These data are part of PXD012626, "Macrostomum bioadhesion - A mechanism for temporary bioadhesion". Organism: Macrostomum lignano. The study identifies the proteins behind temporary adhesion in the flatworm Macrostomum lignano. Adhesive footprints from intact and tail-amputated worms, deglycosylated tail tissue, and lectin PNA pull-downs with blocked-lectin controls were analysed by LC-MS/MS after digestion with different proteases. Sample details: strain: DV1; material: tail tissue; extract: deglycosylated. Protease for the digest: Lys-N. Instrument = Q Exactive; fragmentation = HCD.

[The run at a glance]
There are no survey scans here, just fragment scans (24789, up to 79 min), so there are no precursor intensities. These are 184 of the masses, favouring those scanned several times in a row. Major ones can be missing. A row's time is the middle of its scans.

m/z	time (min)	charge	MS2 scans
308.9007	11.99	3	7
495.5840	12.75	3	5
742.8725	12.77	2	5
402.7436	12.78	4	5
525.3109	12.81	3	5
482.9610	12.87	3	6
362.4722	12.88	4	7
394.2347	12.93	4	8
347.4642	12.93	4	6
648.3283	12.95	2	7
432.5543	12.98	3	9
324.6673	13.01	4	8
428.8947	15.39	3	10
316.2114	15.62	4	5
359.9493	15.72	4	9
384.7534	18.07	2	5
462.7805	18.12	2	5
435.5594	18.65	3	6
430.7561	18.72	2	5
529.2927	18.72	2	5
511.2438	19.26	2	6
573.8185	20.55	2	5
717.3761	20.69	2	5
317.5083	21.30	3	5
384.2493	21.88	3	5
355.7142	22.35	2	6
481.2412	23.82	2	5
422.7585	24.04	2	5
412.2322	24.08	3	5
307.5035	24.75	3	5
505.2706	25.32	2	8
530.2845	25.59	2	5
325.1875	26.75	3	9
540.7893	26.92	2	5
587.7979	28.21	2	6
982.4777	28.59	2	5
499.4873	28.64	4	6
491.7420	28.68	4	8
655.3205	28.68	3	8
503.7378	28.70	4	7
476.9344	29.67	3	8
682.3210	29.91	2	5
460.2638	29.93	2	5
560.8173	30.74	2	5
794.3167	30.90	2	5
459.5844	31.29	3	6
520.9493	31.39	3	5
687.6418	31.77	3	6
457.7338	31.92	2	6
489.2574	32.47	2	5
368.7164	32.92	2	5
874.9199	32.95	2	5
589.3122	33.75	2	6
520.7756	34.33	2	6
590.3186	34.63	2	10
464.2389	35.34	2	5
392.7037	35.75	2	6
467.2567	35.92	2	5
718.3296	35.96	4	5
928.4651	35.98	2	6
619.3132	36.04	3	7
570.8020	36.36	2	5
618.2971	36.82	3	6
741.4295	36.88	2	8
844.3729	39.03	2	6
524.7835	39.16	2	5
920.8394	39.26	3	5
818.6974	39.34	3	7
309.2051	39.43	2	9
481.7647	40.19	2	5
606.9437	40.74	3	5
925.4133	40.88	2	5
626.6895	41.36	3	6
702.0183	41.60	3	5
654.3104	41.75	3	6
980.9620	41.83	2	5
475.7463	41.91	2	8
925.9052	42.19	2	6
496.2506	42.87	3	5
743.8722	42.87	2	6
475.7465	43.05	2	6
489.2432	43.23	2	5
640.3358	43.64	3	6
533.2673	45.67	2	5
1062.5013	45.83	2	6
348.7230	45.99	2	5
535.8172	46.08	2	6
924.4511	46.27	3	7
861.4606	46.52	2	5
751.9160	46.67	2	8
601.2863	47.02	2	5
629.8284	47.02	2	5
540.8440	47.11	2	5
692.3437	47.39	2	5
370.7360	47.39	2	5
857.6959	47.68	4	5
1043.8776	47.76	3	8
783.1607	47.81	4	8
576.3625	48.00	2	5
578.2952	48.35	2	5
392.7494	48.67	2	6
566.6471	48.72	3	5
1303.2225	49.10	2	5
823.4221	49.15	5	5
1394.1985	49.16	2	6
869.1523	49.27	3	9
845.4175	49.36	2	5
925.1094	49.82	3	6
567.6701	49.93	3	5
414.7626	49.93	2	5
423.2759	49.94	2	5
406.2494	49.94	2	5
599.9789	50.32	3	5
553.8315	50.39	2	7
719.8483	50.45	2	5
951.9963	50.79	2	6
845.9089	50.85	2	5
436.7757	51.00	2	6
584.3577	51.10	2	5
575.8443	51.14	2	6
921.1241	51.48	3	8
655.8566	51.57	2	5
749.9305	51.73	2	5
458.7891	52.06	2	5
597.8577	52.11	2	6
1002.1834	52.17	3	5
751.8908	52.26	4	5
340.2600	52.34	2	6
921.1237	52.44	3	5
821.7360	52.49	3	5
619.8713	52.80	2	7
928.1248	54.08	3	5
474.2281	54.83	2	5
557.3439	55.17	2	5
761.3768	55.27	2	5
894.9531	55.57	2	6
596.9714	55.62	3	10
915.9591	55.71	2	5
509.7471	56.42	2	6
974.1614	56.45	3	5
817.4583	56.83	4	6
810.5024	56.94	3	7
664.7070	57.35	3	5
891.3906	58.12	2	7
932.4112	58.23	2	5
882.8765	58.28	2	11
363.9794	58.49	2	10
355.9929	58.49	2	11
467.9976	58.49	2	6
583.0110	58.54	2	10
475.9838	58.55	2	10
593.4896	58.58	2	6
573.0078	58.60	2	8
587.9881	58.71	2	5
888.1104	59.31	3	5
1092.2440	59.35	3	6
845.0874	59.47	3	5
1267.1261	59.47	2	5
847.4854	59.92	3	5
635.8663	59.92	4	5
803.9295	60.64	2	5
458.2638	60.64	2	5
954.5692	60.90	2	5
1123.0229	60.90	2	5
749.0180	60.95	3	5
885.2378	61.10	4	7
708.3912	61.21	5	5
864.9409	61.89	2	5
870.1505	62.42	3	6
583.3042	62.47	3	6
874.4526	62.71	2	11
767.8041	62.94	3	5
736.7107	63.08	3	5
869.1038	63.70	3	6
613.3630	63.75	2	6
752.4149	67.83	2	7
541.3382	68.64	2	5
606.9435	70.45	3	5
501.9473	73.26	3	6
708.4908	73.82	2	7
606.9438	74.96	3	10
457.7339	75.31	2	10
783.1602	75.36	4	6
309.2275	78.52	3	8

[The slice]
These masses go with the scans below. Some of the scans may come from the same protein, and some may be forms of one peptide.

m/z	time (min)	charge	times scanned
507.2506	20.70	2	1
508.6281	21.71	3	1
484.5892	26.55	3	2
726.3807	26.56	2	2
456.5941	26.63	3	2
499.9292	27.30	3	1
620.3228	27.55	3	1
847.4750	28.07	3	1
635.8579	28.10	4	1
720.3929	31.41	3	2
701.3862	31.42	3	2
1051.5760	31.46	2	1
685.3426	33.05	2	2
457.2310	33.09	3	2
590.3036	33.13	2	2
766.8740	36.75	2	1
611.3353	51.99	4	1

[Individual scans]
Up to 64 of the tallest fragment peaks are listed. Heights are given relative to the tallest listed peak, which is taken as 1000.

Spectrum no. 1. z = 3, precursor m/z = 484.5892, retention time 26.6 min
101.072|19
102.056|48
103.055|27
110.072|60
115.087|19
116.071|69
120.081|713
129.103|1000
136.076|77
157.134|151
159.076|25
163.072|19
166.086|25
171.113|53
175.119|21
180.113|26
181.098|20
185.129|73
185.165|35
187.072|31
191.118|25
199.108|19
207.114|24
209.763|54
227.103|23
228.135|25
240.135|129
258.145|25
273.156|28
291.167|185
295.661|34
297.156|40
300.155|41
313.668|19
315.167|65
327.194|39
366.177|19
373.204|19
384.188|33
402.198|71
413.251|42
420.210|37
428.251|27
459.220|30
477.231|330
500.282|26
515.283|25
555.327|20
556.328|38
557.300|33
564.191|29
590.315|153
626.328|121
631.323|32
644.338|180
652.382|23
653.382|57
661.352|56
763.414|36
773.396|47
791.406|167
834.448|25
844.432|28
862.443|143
Proposed sequence: KGVGASGSFALGEKSG
P(correct): 99%
Interpreted peaks: {"163.072": "y2", "291.167": "y3", "420.210": "y4", "477.231": "y5", "590.315": "y6", "295.661": "y6(2+)", "661.352": "y7", "413.251": "b5", "500.282": "b6", "557.300": "b7", "644.338": "b8", "791.406": "b9", "862.443": "b10", "273.156": "y3-H2O", "402.198": "y4-H2O", "459.220": "y5-H2O", "626.328": "b8-H2O", "313.668": "b8-H2O(2+)", "773.396": "b9-H2O", "844.432": "b10-H2O", "763.414": "a9", "834.448": "a10", "157.134": "int. AL-CO", "159.076": "int. AS", "171.113": "int. LG", "185.129": "int. AL", "187.072": "int. GE", "228.135": "int. VGA", "240.135": "int. EK-H2O", "258.145": "int. EK", "297.156": "int. GEK-H2O", "300.155": "int. LGE", "315.167": "int. GEK", "428.251": "int. LGEK", "102.056": "immonium E", "120.081": "immonium F"}

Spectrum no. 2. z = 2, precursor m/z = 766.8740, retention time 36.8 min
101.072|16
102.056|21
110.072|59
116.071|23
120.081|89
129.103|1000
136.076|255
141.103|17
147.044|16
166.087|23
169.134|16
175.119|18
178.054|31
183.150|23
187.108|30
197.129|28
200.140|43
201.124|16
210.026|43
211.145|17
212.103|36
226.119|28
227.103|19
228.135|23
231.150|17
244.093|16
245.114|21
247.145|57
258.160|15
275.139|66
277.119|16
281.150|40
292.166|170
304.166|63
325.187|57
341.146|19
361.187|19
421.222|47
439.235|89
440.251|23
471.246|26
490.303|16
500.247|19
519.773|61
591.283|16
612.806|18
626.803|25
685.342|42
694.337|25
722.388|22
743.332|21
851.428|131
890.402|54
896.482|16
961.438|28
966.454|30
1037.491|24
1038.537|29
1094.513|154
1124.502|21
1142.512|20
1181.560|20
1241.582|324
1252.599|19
Proposed sequence: YKFGADERVDAYV
P(correct): 99%
Interpreted peaks: {"281.150": "y2", "722.388": "y6", "851.428": "y7", "966.454": "y8", "1037.491": "y9", "1094.513": "y10", "1241.582": "y11", "685.342": "y12(2+)", "292.166": "b2", "439.235": "b3", "1181.560": "b10", "591.283": "b10(2+)", "1252.599": "b11", "626.803": "b11(2+)", "275.139": "b2-NH3", "421.222": "b3-H2O", "244.093": "int. GAD", "500.247": "int. DERV", "102.056": "immonium E", "120.081": "immonium F", "136.076": "immonium Y"}

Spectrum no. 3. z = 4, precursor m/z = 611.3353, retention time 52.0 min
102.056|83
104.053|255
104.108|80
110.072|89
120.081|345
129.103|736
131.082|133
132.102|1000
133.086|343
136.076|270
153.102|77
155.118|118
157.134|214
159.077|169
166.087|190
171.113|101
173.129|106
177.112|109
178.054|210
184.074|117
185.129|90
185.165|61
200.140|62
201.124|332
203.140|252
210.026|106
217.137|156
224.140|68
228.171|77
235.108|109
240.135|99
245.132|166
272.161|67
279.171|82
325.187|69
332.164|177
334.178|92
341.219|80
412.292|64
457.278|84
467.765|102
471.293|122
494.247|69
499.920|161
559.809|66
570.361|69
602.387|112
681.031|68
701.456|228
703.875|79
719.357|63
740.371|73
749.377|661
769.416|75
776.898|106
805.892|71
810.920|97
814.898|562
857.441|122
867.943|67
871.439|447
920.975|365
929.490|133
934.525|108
Proposed sequence: KEAKPRSHPSYTDMIVKAISAL
P(correct): 90%
Interpreted peaks: {"132.102": "y1", "203.140": "y2", "602.387": "y6", "701.456": "y7", "457.278": "b4", "934.525": "b8", "467.765": "b8(2+)", "559.809": "b10(2+)", "749.377": "b13(2+)", "499.920": "b13(3+)", "814.898": "b14(2+)", "871.439": "b15(2+)", "920.975": "b16(2+)", "185.129": "y2-H2O", "272.161": "y3-H2O", "240.135": "b2-H2O", "740.371": "b13-H2O(2+)", "805.892": "b14-H2O(2+)", "131.082": "int. SA-CO", "159.077": "int. SA", "173.129": "int. IS-CO", "200.140": "int. AK", "201.124": "int. IS", "217.137": "int. MI-CO", "228.171": "int. VK", "245.132": "int. MI", "412.292": "int. IVKA", "102.056": "immonium E", "104.053": "immonium M", "110.072": "immonium H", "136.076": "immonium Y"}

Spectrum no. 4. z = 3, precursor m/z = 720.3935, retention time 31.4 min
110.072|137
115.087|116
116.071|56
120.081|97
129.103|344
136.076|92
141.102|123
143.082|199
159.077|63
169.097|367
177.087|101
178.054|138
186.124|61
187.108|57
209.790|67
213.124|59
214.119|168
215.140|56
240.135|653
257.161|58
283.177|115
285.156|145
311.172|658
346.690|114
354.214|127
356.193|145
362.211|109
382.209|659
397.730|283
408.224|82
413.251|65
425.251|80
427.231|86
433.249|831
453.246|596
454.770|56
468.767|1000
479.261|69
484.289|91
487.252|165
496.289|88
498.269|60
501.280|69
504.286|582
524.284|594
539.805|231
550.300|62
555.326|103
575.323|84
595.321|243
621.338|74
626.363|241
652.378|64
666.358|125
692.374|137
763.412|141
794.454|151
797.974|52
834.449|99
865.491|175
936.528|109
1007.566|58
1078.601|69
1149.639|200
Proposed sequence: KAAAAAAAPAAAAAAPAAAAAAPAAAAS
P(correct): 90%
Interpreted peaks: {"177.087": "y2", "487.252": "y6", "413.251": "b5", "484.289": "b6", "555.326": "b7", "626.363": "b8", "362.211": "b9(2+)", "794.454": "b10", "397.730": "b10(2+)", "865.491": "b11", "433.249": "b11(2+)", "936.528": "b12", "468.767": "b12(2+)", "1007.566": "b13", "504.286": "b13(2+)", "1078.601": "b14", "539.805": "b14(2+)", "1149.639": "b15", "575.323": "b15(2+)", "159.077": "y2-H2O", "214.119": "int. AAA", "240.135": "int. AAP", "285.156": "int. AAAA", "311.172": "int. AAAP", "382.209": "int. PAAAA", "453.246": "int. PAAAAA"}

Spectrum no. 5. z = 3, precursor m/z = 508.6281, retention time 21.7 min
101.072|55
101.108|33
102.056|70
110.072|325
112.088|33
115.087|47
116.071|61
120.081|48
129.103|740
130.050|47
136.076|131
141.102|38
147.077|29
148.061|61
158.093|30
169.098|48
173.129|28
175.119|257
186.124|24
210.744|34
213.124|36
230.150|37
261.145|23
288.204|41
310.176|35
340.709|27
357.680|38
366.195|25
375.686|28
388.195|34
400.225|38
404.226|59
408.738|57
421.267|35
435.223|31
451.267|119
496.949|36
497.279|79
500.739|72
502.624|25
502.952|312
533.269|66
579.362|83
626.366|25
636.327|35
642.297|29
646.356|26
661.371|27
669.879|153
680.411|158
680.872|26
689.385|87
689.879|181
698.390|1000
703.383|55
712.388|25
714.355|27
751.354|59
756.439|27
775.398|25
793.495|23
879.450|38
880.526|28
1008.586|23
Proposed sequence: KGSSRQSITKYLR
P(correct): 99%
Interpreted peaks: {"175.119": "y1", "288.204": "y2", "451.267": "y3", "579.362": "y4", "680.411": "y5", "340.709": "y5(2+)", "793.495": "y6", "880.526": "y7", "1008.586": "y8", "626.366": "y10(2+)", "669.879": "y11(2+)", "698.390": "y12(2+)", "186.124": "b2", "366.195": "b7(2+)", "158.093": "y1-NH3", "661.371": "y11-NH3(2+)", "689.385": "y12-H2O(2+)", "689.879": "y12-NH3(2+)", "169.098": "b2-NH3", "714.355": "b7-NH3", "357.680": "b7-NH3(2+)", "101.108": "a1", "502.624": "prec-H2O(3+)", "502.952": "prec-NH3(3+)", "230.150": "int. TK", "388.195": "int. GSSR", "101.072": "immonium Q", "112.088": "immonium R-NH3", "136.076": "immonium Y"}

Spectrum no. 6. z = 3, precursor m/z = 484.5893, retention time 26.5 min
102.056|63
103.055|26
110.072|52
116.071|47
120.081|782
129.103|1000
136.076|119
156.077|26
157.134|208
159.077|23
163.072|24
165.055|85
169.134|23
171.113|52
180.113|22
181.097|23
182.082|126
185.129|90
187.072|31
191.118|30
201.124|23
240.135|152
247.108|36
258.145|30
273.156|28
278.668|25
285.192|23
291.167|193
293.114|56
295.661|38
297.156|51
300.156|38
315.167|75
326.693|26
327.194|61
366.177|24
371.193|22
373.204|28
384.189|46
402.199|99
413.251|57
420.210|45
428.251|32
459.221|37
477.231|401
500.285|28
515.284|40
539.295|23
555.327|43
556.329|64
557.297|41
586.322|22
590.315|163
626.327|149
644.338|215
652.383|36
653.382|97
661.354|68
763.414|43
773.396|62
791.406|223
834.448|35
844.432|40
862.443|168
Same precursor as scan 1 and at about the same time. Shared peaks include scan 1's b10, y2, y3, y4, y5, y6, y6(2+) and y7.
Proposed sequence: KGVGASGSFALGEKSG
P(correct): 99%
Interpreted peaks: {"163.072": "y2", "291.167": "y3", "420.210": "y4", "477.231": "y5", "590.315": "y6", "295.661": "y6(2+)", "661.354": "y7", "285.192": "b3", "413.251": "b5", "500.285": "b6", "644.338": "b8", "791.406": "b9", "862.443": "b10", "273.156": "y3-H2O", "402.199": "y4-H2O", "459.221": "y5-H2O", "539.295": "b7-H2O", "626.327": "b8-H2O", "773.396": "b9-H2O", "844.432": "b10-H2O", "763.414": "a9", "834.448": "a10", "157.134": "int. AL-CO", "159.077": "int. AS", "171.113": "int. LG", "185.129": "int. AL", "187.072": "int. GE", "240.135": "int. EK-H2O", "258.145": "int. EK", "297.156": "int. GEK-H2O", "300.156": "int. LGE", "315.167": "int. GEK", "371.193": "int. ALGE", "428.251": "int. LGEK", "102.056": "immonium E", "120.081": "immonium F"}

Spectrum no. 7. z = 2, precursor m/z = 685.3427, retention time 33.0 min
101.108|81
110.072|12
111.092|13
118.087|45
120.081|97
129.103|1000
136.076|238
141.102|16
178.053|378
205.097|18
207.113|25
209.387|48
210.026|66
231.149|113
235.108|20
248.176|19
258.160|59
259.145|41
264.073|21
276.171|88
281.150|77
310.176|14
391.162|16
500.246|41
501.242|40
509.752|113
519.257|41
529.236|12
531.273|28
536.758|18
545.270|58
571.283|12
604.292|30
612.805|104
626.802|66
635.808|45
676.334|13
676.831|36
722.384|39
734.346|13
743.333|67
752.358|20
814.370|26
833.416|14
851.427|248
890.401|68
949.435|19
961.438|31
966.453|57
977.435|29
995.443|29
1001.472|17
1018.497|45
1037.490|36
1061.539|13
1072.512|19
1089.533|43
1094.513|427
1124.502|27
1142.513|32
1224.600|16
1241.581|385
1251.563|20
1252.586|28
Compared with scan 2, the neutral mass is about 163.06 Da lighter. The peaks in common include scan 2's y2, y6, y7, y8, y9, y10 and y11. Moved by the same mass, divided by the ion's charge: that scan's b3 to 276.171 (b2 here), b10 to 1018.497 (b9 here), b10(2+) to 509.752 (b9(2+) here), b11 to 1089.533 (b10 here), b11(2+) to 545.270 (b10(2+) here).
Proposed sequence: KFGADERVDAYV
P(correct): 99%
Interpreted peaks: {"118.087": "y1", "281.150": "y2", "722.384": "y6", "851.427": "y7", "966.453": "y8", "1037.490": "y9", "1094.513": "y10", "1241.581": "y11", "276.171": "b2", "519.257": "b5", "1018.497": "b9", "509.752": "b9(2+)", "1089.533": "b10", "545.270": "b10(2+)", "1252.586": "b11", "626.802": "b11(2+)", "833.416": "y7-H2O", "949.435": "y8-NH3", "258.160": "b2-H2O", "259.145": "b2-NH3", "501.242": "b5-H2O", "1001.472": "b9-NH3", "1072.512": "b10-NH3", "536.758": "b10-NH3(2+)", "101.108": "a1", "248.176": "a2", "1061.539": "a10", "1224.600": "a11", "676.334": "prec-H2O(2+)", "676.831": "prec-NH3(2+)", "205.097": "int. FG", "207.113": "int. AY-CO", "235.108": "int. AY", "391.162": "int. FGAD", "500.246": "int. DERV", "120.081": "immonium F", "136.076": "immonium Y"}

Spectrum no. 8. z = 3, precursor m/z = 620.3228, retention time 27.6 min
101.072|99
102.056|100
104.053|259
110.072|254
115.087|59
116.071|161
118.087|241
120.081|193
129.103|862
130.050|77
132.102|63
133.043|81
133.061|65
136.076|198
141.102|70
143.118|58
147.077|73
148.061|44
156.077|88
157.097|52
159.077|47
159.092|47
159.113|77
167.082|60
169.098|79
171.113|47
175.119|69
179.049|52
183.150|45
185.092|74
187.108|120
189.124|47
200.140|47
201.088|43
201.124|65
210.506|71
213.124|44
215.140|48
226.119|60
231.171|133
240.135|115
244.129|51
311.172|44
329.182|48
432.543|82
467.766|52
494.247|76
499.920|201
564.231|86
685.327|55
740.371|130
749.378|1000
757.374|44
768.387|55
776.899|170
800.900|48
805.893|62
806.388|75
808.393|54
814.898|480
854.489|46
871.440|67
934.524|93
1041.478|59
Against scan 3, this peptide measures about 583.37 Da lighter. Recurring here: scan 3's b8, b8(2+), b13(2+), b14(2+) and b15(2+). Shifted by that mass: scan 3's y7 to 118.087 (y1 here).
Proposed sequence: KEAKPRSHPSYTDMIV
P(correct): 90%
Interpreted peaks: {"118.087": "y1", "231.171": "y2", "329.182": "b3", "934.524": "b8", "467.766": "b8(2+)", "749.378": "b13(2+)", "814.898": "b14(2+)", "871.440": "b15(2+)", "757.374": "y13-NH3(2+)", "240.135": "b2-H2O", "311.172": "b3-H2O", "740.371": "b13-H2O(2+)", "805.893": "b14-H2O(2+)", "806.388": "b14-NH3(2+)", "157.097": "int. PS-CO", "167.082": "int. PS-H2O", "185.092": "int. PS", "200.140": "int. AK", "201.088": "int. EA", "564.231": "int. PSYTD", "102.056": "immonium E", "104.053": "immonium M", "110.072": "immonium H", "136.076": "immonium Y"}

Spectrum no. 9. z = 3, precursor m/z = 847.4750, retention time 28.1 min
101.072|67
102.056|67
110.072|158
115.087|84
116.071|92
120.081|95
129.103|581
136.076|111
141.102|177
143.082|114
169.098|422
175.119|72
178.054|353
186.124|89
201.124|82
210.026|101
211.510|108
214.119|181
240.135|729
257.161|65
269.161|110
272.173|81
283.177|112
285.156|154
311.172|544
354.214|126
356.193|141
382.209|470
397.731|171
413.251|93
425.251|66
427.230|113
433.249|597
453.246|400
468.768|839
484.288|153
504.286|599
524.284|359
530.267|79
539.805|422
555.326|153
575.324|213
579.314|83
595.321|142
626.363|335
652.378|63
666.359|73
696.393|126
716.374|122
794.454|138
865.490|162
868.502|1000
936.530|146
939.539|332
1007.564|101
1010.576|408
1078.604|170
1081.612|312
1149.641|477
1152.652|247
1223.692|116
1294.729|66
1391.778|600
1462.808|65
Against scan 4, this peptide measures about 381.24 Da heavier. Recurring here: scan 4's b12, b12(2+), b13, b13(2+), b14, b14(2+), b15 and b15(2+). Moved by the same mass: scan 4's y6 to 868.502 (y9 here).
Proposed sequence: KAAAAAAAPAAAAAAPAAAAAAPAAAASKPR
P(correct): 99%
Interpreted peaks: {"175.119": "y1", "272.173": "y2", "868.502": "y9", "939.539": "y10", "1010.576": "y11", "1081.612": "y12", "1152.652": "y13", "1223.692": "y14", "1294.729": "y15", "1391.778": "y16", "696.393": "y16(2+)", "1462.808": "y17", "413.251": "b5", "484.288": "b6", "555.326": "b7", "626.363": "b8", "794.454": "b10", "397.731": "b10(2+)", "865.490": "b11", "433.249": "b11(2+)", "936.530": "b12", "468.768": "b12(2+)", "1007.564": "b13", "504.286": "b13(2+)", "1078.604": "b14", "539.805": "b14(2+)", "1149.641": "b15", "575.324": "b15(2+)", "269.161": "b7-H2O(2+)", "115.087": "int. AA-CO", "141.102": "int. AP-CO", "143.082": "int. AA", "169.098": "int. AP", "214.119": "int. AAA", "240.135": "int. AAP", "285.156": "int. AAAA", "311.172": "int. AAAP", "382.209": "int. PAAAA", "453.246": "int. PAAAAA"}

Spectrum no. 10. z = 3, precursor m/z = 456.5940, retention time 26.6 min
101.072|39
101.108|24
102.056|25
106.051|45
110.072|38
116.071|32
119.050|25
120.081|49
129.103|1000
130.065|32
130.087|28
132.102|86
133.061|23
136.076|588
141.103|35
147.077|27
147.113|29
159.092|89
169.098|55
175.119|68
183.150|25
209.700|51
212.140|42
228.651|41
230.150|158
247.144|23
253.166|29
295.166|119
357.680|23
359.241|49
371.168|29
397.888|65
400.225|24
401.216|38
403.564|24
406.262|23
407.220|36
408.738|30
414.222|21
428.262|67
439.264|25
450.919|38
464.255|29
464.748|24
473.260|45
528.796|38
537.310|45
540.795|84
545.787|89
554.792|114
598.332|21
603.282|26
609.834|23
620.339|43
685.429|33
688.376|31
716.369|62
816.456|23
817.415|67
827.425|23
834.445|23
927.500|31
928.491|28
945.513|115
Compared with scan 5, the neutral mass is about 156.10 Da lighter. Moved by the same mass, divided by the ion's charge: scan 5's y2 to 132.102 (y1 here), y3 to 295.166 (y2 here), y12(2+) to 620.339 (y11(2+) here).
Proposed sequence: KGSSRQSITKYL
P(correct): 90%
Interpreted peaks: {"132.102": "y1", "295.166": "y2", "620.339": "y11(2+)", "945.513": "b9", "473.260": "b9(2+)", "537.310": "b10(2+)", "169.098": "b2-NH3", "357.680": "b7-NH3(2+)", "414.222": "b8-NH3(2+)", "927.500": "b9-H2O", "928.491": "b9-NH3", "464.255": "b9-H2O(2+)", "464.748": "b9-NH3(2+)", "528.796": "b10-NH3(2+)", "609.834": "b11-H2O(2+)", "101.108": "a1", "450.919": "prec-NH3(3+)", "101.072": "immonium Q", "136.076": "immonium Y"}

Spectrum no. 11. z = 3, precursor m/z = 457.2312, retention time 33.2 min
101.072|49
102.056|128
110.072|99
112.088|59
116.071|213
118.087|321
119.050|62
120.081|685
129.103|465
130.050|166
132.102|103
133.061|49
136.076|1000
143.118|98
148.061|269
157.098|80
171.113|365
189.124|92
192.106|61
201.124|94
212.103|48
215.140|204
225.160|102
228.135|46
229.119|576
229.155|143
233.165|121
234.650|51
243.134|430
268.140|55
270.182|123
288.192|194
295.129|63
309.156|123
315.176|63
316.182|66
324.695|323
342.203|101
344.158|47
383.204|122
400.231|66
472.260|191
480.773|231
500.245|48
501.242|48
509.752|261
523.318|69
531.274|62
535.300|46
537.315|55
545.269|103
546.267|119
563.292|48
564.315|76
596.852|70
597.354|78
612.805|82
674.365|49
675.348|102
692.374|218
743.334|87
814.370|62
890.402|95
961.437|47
The same neutral mass as scan 7, at another charge and at about the same time. The peaks in common include scan 7's b9(2+), b10(2+) and y1.
Proposed sequence: KFGADERVDAYV
P(correct): 90%
Interpreted peaks: {"118.087": "y1", "509.752": "b9(2+)", "545.269": "b10(2+)", "315.176": "b3-H2O", "501.242": "b5-H2O", "500.245": "int. DERV", "102.056": "immonium E", "112.088": "immonium R-NH3", "120.081": "immonium F", "136.076": "immonium Y"}

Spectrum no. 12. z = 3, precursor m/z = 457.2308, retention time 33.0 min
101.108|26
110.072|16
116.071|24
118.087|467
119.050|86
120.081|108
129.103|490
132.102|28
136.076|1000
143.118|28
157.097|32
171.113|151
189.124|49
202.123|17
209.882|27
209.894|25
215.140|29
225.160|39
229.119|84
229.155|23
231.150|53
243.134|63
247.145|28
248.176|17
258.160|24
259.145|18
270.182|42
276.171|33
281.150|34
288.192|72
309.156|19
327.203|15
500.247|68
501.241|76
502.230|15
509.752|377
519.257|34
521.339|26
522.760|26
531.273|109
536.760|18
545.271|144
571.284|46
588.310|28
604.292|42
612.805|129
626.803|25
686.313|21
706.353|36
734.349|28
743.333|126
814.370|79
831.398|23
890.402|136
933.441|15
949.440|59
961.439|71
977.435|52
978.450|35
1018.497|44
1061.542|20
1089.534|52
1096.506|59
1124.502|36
The same neutral mass as scan 7, at another charge and at about the same time. The peaks in common include scan 7's b5, b9, b9(2+), b10, b10(2+), b11(2+), y1 and y2.
Proposed sequence: KFGADERVDAYV
P(correct): 90%
Interpreted peaks: {"118.087": "y1", "281.150": "y2", "276.171": "b2", "519.257": "b5", "1018.497": "b9", "509.752": "b9(2+)", "1089.534": "b10", "545.271": "b10(2+)", "626.803": "b11(2+)", "258.160": "b2-H2O", "259.145": "b2-NH3", "501.241": "b5-H2O", "502.230": "b5-NH3", "536.760": "b10-NH3(2+)", "101.108": "a1", "248.176": "a2", "1061.542": "a10", "500.247": "int. DERV", "120.081": "immonium F", "136.076": "immonium Y"}

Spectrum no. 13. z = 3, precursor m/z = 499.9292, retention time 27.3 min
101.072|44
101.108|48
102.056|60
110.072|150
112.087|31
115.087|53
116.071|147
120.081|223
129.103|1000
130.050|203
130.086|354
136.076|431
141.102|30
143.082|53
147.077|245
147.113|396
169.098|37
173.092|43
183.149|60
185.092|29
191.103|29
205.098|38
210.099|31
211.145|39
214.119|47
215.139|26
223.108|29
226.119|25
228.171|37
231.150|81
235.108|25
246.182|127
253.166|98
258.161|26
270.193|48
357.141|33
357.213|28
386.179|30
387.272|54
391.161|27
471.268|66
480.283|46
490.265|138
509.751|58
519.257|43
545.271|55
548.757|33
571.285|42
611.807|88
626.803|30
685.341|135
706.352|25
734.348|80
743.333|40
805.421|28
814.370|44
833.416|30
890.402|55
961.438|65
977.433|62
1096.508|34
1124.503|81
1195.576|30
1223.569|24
Relative to scan 11, this peptide measures about 128.09 Da heavier. Shared peaks include that scan's b9(2+) and b10(2+). Shifted by that mass: that scan's y1 to 246.182 (y2 here).
Proposed sequence: KFGADERVDAYVK
P(correct): 99%
Interpreted peaks: {"147.113": "y1", "246.182": "y2", "480.283": "y4", "490.265": "y8(2+)", "611.807": "y11(2+)", "685.341": "y12(2+)", "519.257": "b5", "509.751": "b9(2+)", "545.271": "b10(2+)", "626.803": "b11(2+)", "129.103": "y1-H2O", "130.086": "y1-NH3", "228.171": "y2-H2O", "258.161": "b2-H2O", "101.108": "a1", "391.161": "int. FGAD", "102.056": "immonium E", "112.087": "immonium R-NH3", "120.081": "immonium F", "136.076": "immonium Y"}

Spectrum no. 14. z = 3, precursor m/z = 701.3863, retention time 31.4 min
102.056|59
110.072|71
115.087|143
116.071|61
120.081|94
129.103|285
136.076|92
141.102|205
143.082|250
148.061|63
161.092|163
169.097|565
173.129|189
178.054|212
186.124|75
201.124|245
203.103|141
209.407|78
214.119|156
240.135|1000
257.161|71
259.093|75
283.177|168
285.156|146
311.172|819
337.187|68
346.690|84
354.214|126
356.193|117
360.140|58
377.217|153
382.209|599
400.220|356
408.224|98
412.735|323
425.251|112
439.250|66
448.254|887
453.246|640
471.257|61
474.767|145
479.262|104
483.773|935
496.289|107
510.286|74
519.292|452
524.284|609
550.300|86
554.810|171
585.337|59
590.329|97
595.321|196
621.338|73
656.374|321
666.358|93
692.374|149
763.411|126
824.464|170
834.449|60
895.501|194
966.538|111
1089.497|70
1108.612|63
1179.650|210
Proposed sequence: KAAAATAAPAAAAAAPAAAAAAPAAAA
P(correct): 90%
Interpreted peaks: {"161.092": "y2", "400.220": "y5", "471.257": "y6", "585.337": "b7", "656.374": "b8", "377.217": "b9(2+)", "824.464": "b10", "412.735": "b10(2+)", "895.501": "b11", "448.254": "b11(2+)", "966.538": "b12", "483.773": "b12(2+)", "519.292": "b13(2+)", "1108.612": "b14", "554.810": "b14(2+)", "1179.650": "b15", "590.329": "b15(2+)", "143.082": "y2-H2O", "214.119": "y3-H2O", "285.156": "y4-H2O", "496.289": "b6-H2O", "439.250": "b11-H2O(2+)", "474.767": "b12-H2O(2+)", "510.286": "b13-H2O(2+)", "240.135": "int. AAP", "311.172": "int. AAPA", "382.209": "int. PAAAA", "453.246": "int. PAAAAA"}

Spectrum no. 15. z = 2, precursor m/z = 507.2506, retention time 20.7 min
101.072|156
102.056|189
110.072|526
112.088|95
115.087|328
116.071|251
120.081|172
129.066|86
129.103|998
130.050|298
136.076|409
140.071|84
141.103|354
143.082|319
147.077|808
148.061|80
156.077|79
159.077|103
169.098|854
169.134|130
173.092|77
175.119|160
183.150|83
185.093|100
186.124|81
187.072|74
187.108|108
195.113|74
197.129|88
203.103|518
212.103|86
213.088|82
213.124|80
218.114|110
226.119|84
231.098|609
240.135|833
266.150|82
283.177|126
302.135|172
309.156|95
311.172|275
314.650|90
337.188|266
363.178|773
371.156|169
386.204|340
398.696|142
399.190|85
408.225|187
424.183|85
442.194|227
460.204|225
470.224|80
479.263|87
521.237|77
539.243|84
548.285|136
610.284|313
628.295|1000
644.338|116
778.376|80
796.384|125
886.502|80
Proposed sequence: TEASAPAPAAAG
P(correct): 99%
Interpreted peaks: {"147.077": "y2", "218.114": "y3", "386.204": "y5", "231.098": "b2", "302.135": "b3", "460.204": "b5", "628.295": "b7", "796.384": "b9", "129.066": "y2-H2O", "213.088": "b2-H2O", "371.156": "b4-H2O", "442.194": "b5-H2O", "539.243": "b6-H2O", "610.284": "b7-H2O", "778.376": "b9-H2O", "203.103": "a2", "240.135": "int. APA", "266.150": "int. PAP", "311.172": "int. APAA", "337.188": "int. APAP", "408.225": "int. PAPAA", "479.263": "int. PAPAAA", "102.056": "immonium E"}

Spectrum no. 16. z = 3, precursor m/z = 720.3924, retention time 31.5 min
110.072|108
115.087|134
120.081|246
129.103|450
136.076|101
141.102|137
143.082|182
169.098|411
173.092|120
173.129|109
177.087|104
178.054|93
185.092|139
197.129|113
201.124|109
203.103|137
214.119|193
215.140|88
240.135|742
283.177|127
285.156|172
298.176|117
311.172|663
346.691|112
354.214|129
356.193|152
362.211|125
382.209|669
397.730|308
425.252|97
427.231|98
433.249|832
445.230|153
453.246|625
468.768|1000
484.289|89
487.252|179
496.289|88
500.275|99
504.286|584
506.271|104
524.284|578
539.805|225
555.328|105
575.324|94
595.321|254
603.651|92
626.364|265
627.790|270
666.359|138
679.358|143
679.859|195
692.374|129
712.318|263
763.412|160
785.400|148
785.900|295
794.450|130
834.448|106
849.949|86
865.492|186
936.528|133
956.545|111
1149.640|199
Same precursor as scan 4 and at about the same time. The peaks in common include scan 4's b12, b12(2+), b13(2+), b14(2+), b15, b15(2+), y2 and y6.
Proposed sequence: KAAAAAAAPAAAAAAPAAAAAAPAAAAS
P(correct): 90%
Interpreted peaks: {"177.087": "y2", "487.252": "y6", "484.289": "b6", "555.328": "b7", "626.364": "b8", "362.211": "b9(2+)", "794.450": "b10", "397.730": "b10(2+)", "865.492": "b11", "433.249": "b11(2+)", "936.528": "b12", "468.768": "b12(2+)", "504.286": "b13(2+)", "539.805": "b14(2+)", "1149.640": "b15", "575.324": "b15(2+)", "214.119": "int. AAA", "240.135": "int. AAP", "285.156": "int. AAAA", "311.172": "int. AAAP", "382.209": "int. PAAAA", "453.246": "int. PAAAAA"}

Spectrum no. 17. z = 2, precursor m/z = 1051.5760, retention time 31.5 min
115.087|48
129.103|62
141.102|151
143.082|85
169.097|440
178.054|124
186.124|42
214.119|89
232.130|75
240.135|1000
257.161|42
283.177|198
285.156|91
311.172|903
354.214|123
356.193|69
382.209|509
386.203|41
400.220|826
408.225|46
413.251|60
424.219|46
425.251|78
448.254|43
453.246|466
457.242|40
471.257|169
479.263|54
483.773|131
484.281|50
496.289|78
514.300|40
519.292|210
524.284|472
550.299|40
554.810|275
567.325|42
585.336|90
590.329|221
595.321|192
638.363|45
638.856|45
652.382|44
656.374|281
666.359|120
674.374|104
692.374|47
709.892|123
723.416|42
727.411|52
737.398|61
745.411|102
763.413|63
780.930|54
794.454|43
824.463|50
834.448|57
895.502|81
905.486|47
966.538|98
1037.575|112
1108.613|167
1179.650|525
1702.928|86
The same neutral mass as scan 14, in a different charge state and at about the same time. Recurring here: scan 14's b12, b13(2+), b14, b14(2+), b15, b15(2+), y5 and y6.
Proposed sequence: KAAAATAAPAAAAAAPAAAAAAPAAAA
P(correct): 99%
Interpreted peaks: {"232.130": "y3", "400.220": "y5", "471.257": "y6", "413.251": "b5", "514.300": "b6", "585.336": "b7", "656.374": "b8", "824.463": "b10", "895.502": "b11", "966.538": "b12", "1037.575": "b13", "519.292": "b13(2+)", "1108.613": "b14", "554.810": "b14(2+)", "1179.650": "b15", "590.329": "b15(2+)", "638.856": "b16(2+)", "674.374": "b17(2+)", "709.892": "b18(2+)", "745.411": "b19(2+)", "780.930": "b20(2+)", "1702.928": "b22", "143.082": "y2-H2O", "214.119": "y3-H2O", "285.156": "y4-H2O", "496.289": "b6-H2O", "567.325": "b7-H2O", "638.363": "b8-H2O", "240.135": "int. AAP", "311.172": "int. AAPA", "382.209": "int. PAAAA", "453.246": "int. PAAAAA"}

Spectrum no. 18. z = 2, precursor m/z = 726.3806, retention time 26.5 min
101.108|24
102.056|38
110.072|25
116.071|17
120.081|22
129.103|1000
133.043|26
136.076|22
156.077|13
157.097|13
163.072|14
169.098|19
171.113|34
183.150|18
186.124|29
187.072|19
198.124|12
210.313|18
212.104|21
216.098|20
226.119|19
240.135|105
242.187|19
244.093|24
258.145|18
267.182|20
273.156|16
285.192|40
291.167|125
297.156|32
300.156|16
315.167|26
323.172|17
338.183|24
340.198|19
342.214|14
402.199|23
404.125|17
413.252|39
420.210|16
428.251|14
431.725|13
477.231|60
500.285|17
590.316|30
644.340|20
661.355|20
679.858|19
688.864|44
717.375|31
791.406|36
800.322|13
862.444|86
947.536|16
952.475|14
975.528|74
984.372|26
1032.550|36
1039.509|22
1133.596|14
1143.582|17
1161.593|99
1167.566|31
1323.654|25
The same neutral mass as scan 6, in a different charge state and at about the same time. The peaks in common include that scan's b9, b10, y2, y3, y4, y5, y6 and y7.
Proposed sequence: KGVGASGSFALGEKSG
P(correct): 99%
Interpreted peaks: {"163.072": "y2", "291.167": "y3", "420.210": "y4", "477.231": "y5", "590.316": "y6", "661.355": "y7", "952.475": "y10", "1039.509": "y11", "1167.566": "y13", "1323.654": "y15", "186.124": "b2", "285.192": "b3", "342.214": "b4", "413.252": "b5", "500.285": "b6", "644.340": "b8", "791.406": "b9", "862.444": "b10", "431.725": "b10(2+)", "975.528": "b11", "1032.550": "b12", "1161.593": "b13", "688.864": "b15(2+)", "273.156": "y3-H2O", "402.199": "y4-H2O", "169.098": "b2-NH3", "267.182": "b3-H2O", "1143.582": "b13-H2O", "679.858": "b15-H2O(2+)", "101.108": "a1", "947.536": "a11", "1133.596": "a13", "717.375": "prec-H2O(2+)", "216.098": "int. GAS", "297.156": "int. GEK-H2O", "300.156": "int. LGE", "315.167": "int. GEK", "428.251": "int. LGEK", "102.056": "immonium E", "120.081": "immonium F"}

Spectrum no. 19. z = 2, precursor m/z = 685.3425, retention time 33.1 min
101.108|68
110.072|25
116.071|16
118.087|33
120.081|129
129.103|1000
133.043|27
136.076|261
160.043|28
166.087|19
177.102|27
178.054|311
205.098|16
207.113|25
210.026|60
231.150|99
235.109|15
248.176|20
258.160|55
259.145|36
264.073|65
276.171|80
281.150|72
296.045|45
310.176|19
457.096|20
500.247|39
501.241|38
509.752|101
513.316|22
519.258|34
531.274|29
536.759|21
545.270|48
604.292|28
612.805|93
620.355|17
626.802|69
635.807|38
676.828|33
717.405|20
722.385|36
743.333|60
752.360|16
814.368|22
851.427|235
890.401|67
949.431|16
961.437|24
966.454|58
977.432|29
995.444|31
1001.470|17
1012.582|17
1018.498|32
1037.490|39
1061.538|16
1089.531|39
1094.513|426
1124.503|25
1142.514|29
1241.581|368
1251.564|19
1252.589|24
Same neutral mass as scan 12, in a different charge state and at about the same time. The peaks in common include scan 12's b5, b9, b9(2+), b10, b10(2+), b11(2+), y1 and y2.
Proposed sequence: KFGADERVDAYV
P(correct): 99%
Interpreted peaks: {"118.087": "y1", "281.150": "y2", "722.385": "y6", "851.427": "y7", "966.454": "y8", "1037.490": "y9", "1094.513": "y10", "1241.581": "y11", "276.171": "b2", "519.258": "b5", "1018.498": "b9", "509.752": "b9(2+)", "1089.531": "b10", "545.270": "b10(2+)", "1252.589": "b11", "626.802": "b11(2+)", "949.431": "y8-NH3", "258.160": "b2-H2O", "259.145": "b2-NH3", "501.241": "b5-H2O", "1001.470": "b9-NH3", "536.759": "b10-NH3(2+)", "101.108": "a1", "248.176": "a2", "1061.538": "a10", "676.828": "prec-NH3(2+)", "177.102": "int. FG-CO", "205.098": "int. FG", "207.113": "int. AY-CO", "235.109": "int. AY", "500.247": "int. DERV", "120.081": "immonium F", "136.076": "immonium Y"}

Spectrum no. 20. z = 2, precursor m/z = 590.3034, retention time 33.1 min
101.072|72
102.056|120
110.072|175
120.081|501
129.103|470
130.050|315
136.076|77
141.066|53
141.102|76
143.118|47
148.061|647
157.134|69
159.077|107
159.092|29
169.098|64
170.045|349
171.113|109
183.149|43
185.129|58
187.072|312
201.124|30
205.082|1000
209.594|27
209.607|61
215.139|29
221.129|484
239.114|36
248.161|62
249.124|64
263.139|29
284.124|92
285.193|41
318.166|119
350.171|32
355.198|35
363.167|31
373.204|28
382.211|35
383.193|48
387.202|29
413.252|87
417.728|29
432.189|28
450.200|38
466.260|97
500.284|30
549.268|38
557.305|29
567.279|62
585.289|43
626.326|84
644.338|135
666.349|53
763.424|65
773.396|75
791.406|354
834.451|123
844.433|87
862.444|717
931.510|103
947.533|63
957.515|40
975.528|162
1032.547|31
Against scan 1, this peptide measures about 272.15 Da lighter. Shared peaks include scan 1's b5, b6, b7, b8, b9 and b10. Moved by the same mass: scan 1's y4 to 148.061 (y1 here), y5 to 205.082 (y2 here), y6 to 318.166 (y3 here).
Proposed sequence: KGVGASGSFALGE
P(correct): 99%
Interpreted peaks: {"148.061": "y1", "205.082": "y2", "318.166": "y3", "285.193": "b3", "413.252": "b5", "500.284": "b6", "557.305": "b7", "644.338": "b8", "791.406": "b9", "862.444": "b10", "975.528": "b11", "1032.547": "b12", "130.050": "y1-H2O", "187.072": "y2-H2O", "169.098": "b2-NH3", "626.326": "b8-H2O", "773.396": "b9-H2O", "387.202": "b9-H2O(2+)", "844.433": "b10-H2O", "957.515": "b11-H2O", "834.451": "a10", "947.533": "a11", "141.066": "int. AS-H2O", "143.118": "int. LG-CO", "157.134": "int. AL-CO", "159.077": "int. AS", "171.113": "int. LG", "185.129": "int. AL", "363.167": "int. GSFA", "102.056": "immonium E", "120.081": "immonium F"}

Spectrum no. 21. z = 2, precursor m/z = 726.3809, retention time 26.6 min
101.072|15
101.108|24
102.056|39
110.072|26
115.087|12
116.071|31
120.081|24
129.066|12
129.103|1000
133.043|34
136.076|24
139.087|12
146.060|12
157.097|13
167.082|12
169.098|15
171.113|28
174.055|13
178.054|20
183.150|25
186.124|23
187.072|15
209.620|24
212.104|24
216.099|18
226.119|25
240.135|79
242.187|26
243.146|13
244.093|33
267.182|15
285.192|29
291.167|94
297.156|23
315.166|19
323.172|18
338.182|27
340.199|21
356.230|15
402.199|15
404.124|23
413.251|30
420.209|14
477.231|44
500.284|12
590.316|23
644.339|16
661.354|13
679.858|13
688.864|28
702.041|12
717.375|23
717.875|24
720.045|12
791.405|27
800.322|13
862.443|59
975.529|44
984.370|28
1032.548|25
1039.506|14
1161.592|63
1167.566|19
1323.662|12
The same precursor as scan 18 and at about the same time. Shared peaks include that scan's y3, y4, y5, y6, y7, y11, y13 and y15.
Proposed sequence: KGVGASGSFALGEKSG
P(correct): 99%
Interpreted peaks: {"291.167": "y3", "420.209": "y4", "477.231": "y5", "590.316": "y6", "661.354": "y7", "1039.506": "y11", "1167.566": "y13", "1323.662": "y15", "186.124": "b2", "285.192": "b3", "413.251": "b5", "500.284": "b6", "644.339": "b8", "791.405": "b9", "862.443": "b10", "975.529": "b11", "1032.548": "b12", "1161.592": "b13", "688.864": "b15(2+)", "402.199": "y4-H2O", "169.098": "b2-NH3", "267.182": "b3-H2O", "679.858": "b15-H2O(2+)", "101.108": "a1", "717.375": "prec-H2O(2+)", "216.099": "int. GAS", "297.156": "int. GEK-H2O", "315.166": "int. GEK", "102.056": "immonium E", "120.081": "immonium F", "717.875": "prec-H2O(2+) iso1"}

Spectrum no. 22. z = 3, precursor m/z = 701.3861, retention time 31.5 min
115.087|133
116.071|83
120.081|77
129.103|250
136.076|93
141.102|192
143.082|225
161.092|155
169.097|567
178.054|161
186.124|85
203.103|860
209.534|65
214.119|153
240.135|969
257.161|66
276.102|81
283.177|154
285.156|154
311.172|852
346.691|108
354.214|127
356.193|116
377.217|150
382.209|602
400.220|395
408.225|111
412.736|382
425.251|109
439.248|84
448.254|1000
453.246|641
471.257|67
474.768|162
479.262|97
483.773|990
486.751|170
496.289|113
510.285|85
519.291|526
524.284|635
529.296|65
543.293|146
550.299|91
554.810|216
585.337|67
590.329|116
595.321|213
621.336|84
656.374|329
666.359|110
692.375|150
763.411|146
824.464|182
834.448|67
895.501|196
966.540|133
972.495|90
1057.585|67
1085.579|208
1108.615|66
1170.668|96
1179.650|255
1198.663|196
The same precursor as scan 14 and at about the same time. Shared peaks include scan 14's b13(2+), b14, b14(2+), b15, b15(2+), y2, y5 and y6.
Proposed sequence: KAAAATAAPAAAAAAPAAAAAAPAAAA
P(correct): 90%
Interpreted peaks: {"161.092": "y2", "400.220": "y5", "471.257": "y6", "585.337": "b7", "656.374": "b8", "377.217": "b9(2+)", "824.464": "b10", "412.736": "b10(2+)", "895.501": "b11", "448.254": "b11(2+)", "966.540": "b12", "483.773": "b12(2+)", "519.291": "b13(2+)", "1108.615": "b14", "554.810": "b14(2+)", "1179.650": "b15", "590.329": "b15(2+)", "143.082": "y2-H2O", "214.119": "y3-H2O", "285.156": "y4-H2O", "496.289": "b6-H2O", "439.248": "b11-H2O(2+)", "474.768": "b12-H2O(2+)", "510.285": "b13-H2O(2+)", "240.135": "int. AAP", "311.172": "int. AAPA", "382.209": "int. PAAAA", "453.246": "int. PAAAAA"}

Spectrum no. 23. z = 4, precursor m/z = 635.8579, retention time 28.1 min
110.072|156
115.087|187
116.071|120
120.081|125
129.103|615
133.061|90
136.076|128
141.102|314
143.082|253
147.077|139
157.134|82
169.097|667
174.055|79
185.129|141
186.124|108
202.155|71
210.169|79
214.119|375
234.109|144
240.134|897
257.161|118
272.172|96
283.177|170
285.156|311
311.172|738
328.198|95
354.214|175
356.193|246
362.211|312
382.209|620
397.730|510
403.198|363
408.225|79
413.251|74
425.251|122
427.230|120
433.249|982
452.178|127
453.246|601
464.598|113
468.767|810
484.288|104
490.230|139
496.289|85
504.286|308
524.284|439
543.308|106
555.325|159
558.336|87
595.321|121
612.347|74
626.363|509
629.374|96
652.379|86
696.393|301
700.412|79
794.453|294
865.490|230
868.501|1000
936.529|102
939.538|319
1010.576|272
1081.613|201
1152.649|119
The same neutral mass as scan 9, in a different charge state and at about the same time. Shared peaks include that scan's b13(2+), y2, y9, y10, y11, y12, y13 and y16(2+).
Proposed sequence: KAAAAAAAPAAAAAAPAAAAAAPAAAASKPR
P(correct): 99%
Interpreted peaks: {"272.172": "y2", "558.336": "y5", "629.374": "y6", "700.412": "y7", "868.501": "y9", "939.538": "y10", "1010.576": "y11", "1081.613": "y12", "1152.649": "y13", "612.347": "y14(2+)", "696.393": "y16(2+)", "464.598": "y16(3+)", "413.251": "b5", "484.288": "b6", "555.325": "b7", "626.363": "b8", "362.211": "b9(2+)", "794.453": "b10", "397.730": "b10(2+)", "865.490": "b11", "433.249": "b11(2+)", "936.529": "b12", "468.767": "b12(2+)", "504.286": "b13(2+)", "115.087": "int. AA-CO", "141.102": "int. AP-CO", "143.082": "int. AA", "169.097": "int. AP", "214.119": "int. AAA", "240.134": "int. AAP", "285.156": "int. AAAA", "311.172": "int. AAAP", "382.209": "int. PAAAA", "453.246": "int. PAAAAA"}

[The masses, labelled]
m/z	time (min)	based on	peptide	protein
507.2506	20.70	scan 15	TEASAPAPAAAG	H15 domain-containing protein (A0A267EZY1)
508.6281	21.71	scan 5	KGSSRQSITKYLR	H15 domain-containing protein (A0A267EZY1)
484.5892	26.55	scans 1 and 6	KGVGASGSFALGEKSG	H15 domain-containing protein (A0A267EZY1)
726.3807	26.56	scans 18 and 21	KGVGASGSFALGEKSG	H15 domain-containing protein (A0A267EZY1)
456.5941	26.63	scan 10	KGSSRQSITKYL	H15 domain-containing protein (A0A267EZY1)
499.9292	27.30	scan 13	KFGADERVDAYVK	H15 domain-containing protein (A0A267EZY1)
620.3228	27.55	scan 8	KEAKPRSHPSYTDMIV	H15 domain-containing protein (A0A267EZY1)
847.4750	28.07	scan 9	KAAAAAAAPAAAAAAPAAAAAAPAAAASKPR	a variant or close relative of H15 domain-containing protein (A0A267EZY1)
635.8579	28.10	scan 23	KAAAAAAAPAAAAAAPAAAAAAPAAAASKPR	a variant or close relative of H15 domain-containing protein (A0A267EZY1)
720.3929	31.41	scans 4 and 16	KAAAAAAAPAAAAAAPAAAAAAPAAAAS	a variant or close relative of H15 domain-containing protein (A0A267EZY1)
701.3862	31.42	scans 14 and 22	KAAAATAAPAAAAAAPAAAAAAPAAAA	a variant or close relative of H15 domain-containing protein (A0A267EZY1)
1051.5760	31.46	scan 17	KAAAATAAPAAAAAAPAAAAAAPAAAA	a variant or close relative of H15 domain-containing protein (A0A267EZY1)
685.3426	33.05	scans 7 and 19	KFGADERVDAYV	H15 domain-containing protein (A0A267EZY1)
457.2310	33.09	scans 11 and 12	KFGADERVDAYV	H15 domain-containing protein (A0A267EZY1)
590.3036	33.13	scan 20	KGVGASGSFALGE	H15 domain-containing protein (A0A267EZY1)
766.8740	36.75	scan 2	YKFGADERVDAYV	H15 domain-containing protein (A0A267EZY1)
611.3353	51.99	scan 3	KEAKPRSHPSYTDMIVKAISAL	H15 domain-containing protein (A0A267EZY1)

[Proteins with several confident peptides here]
- Scans 1, 2, 3, 4, 5, 6, 7, 8, 9, 10, 11, 12, 13, 14, 15, 16, 17, 18, 19, 20, 21, 22 and 23: 13 peptides of H15 domain-containing protein (BOX15_Mlig024387g2, A0A267EZY1) or of its close relatives.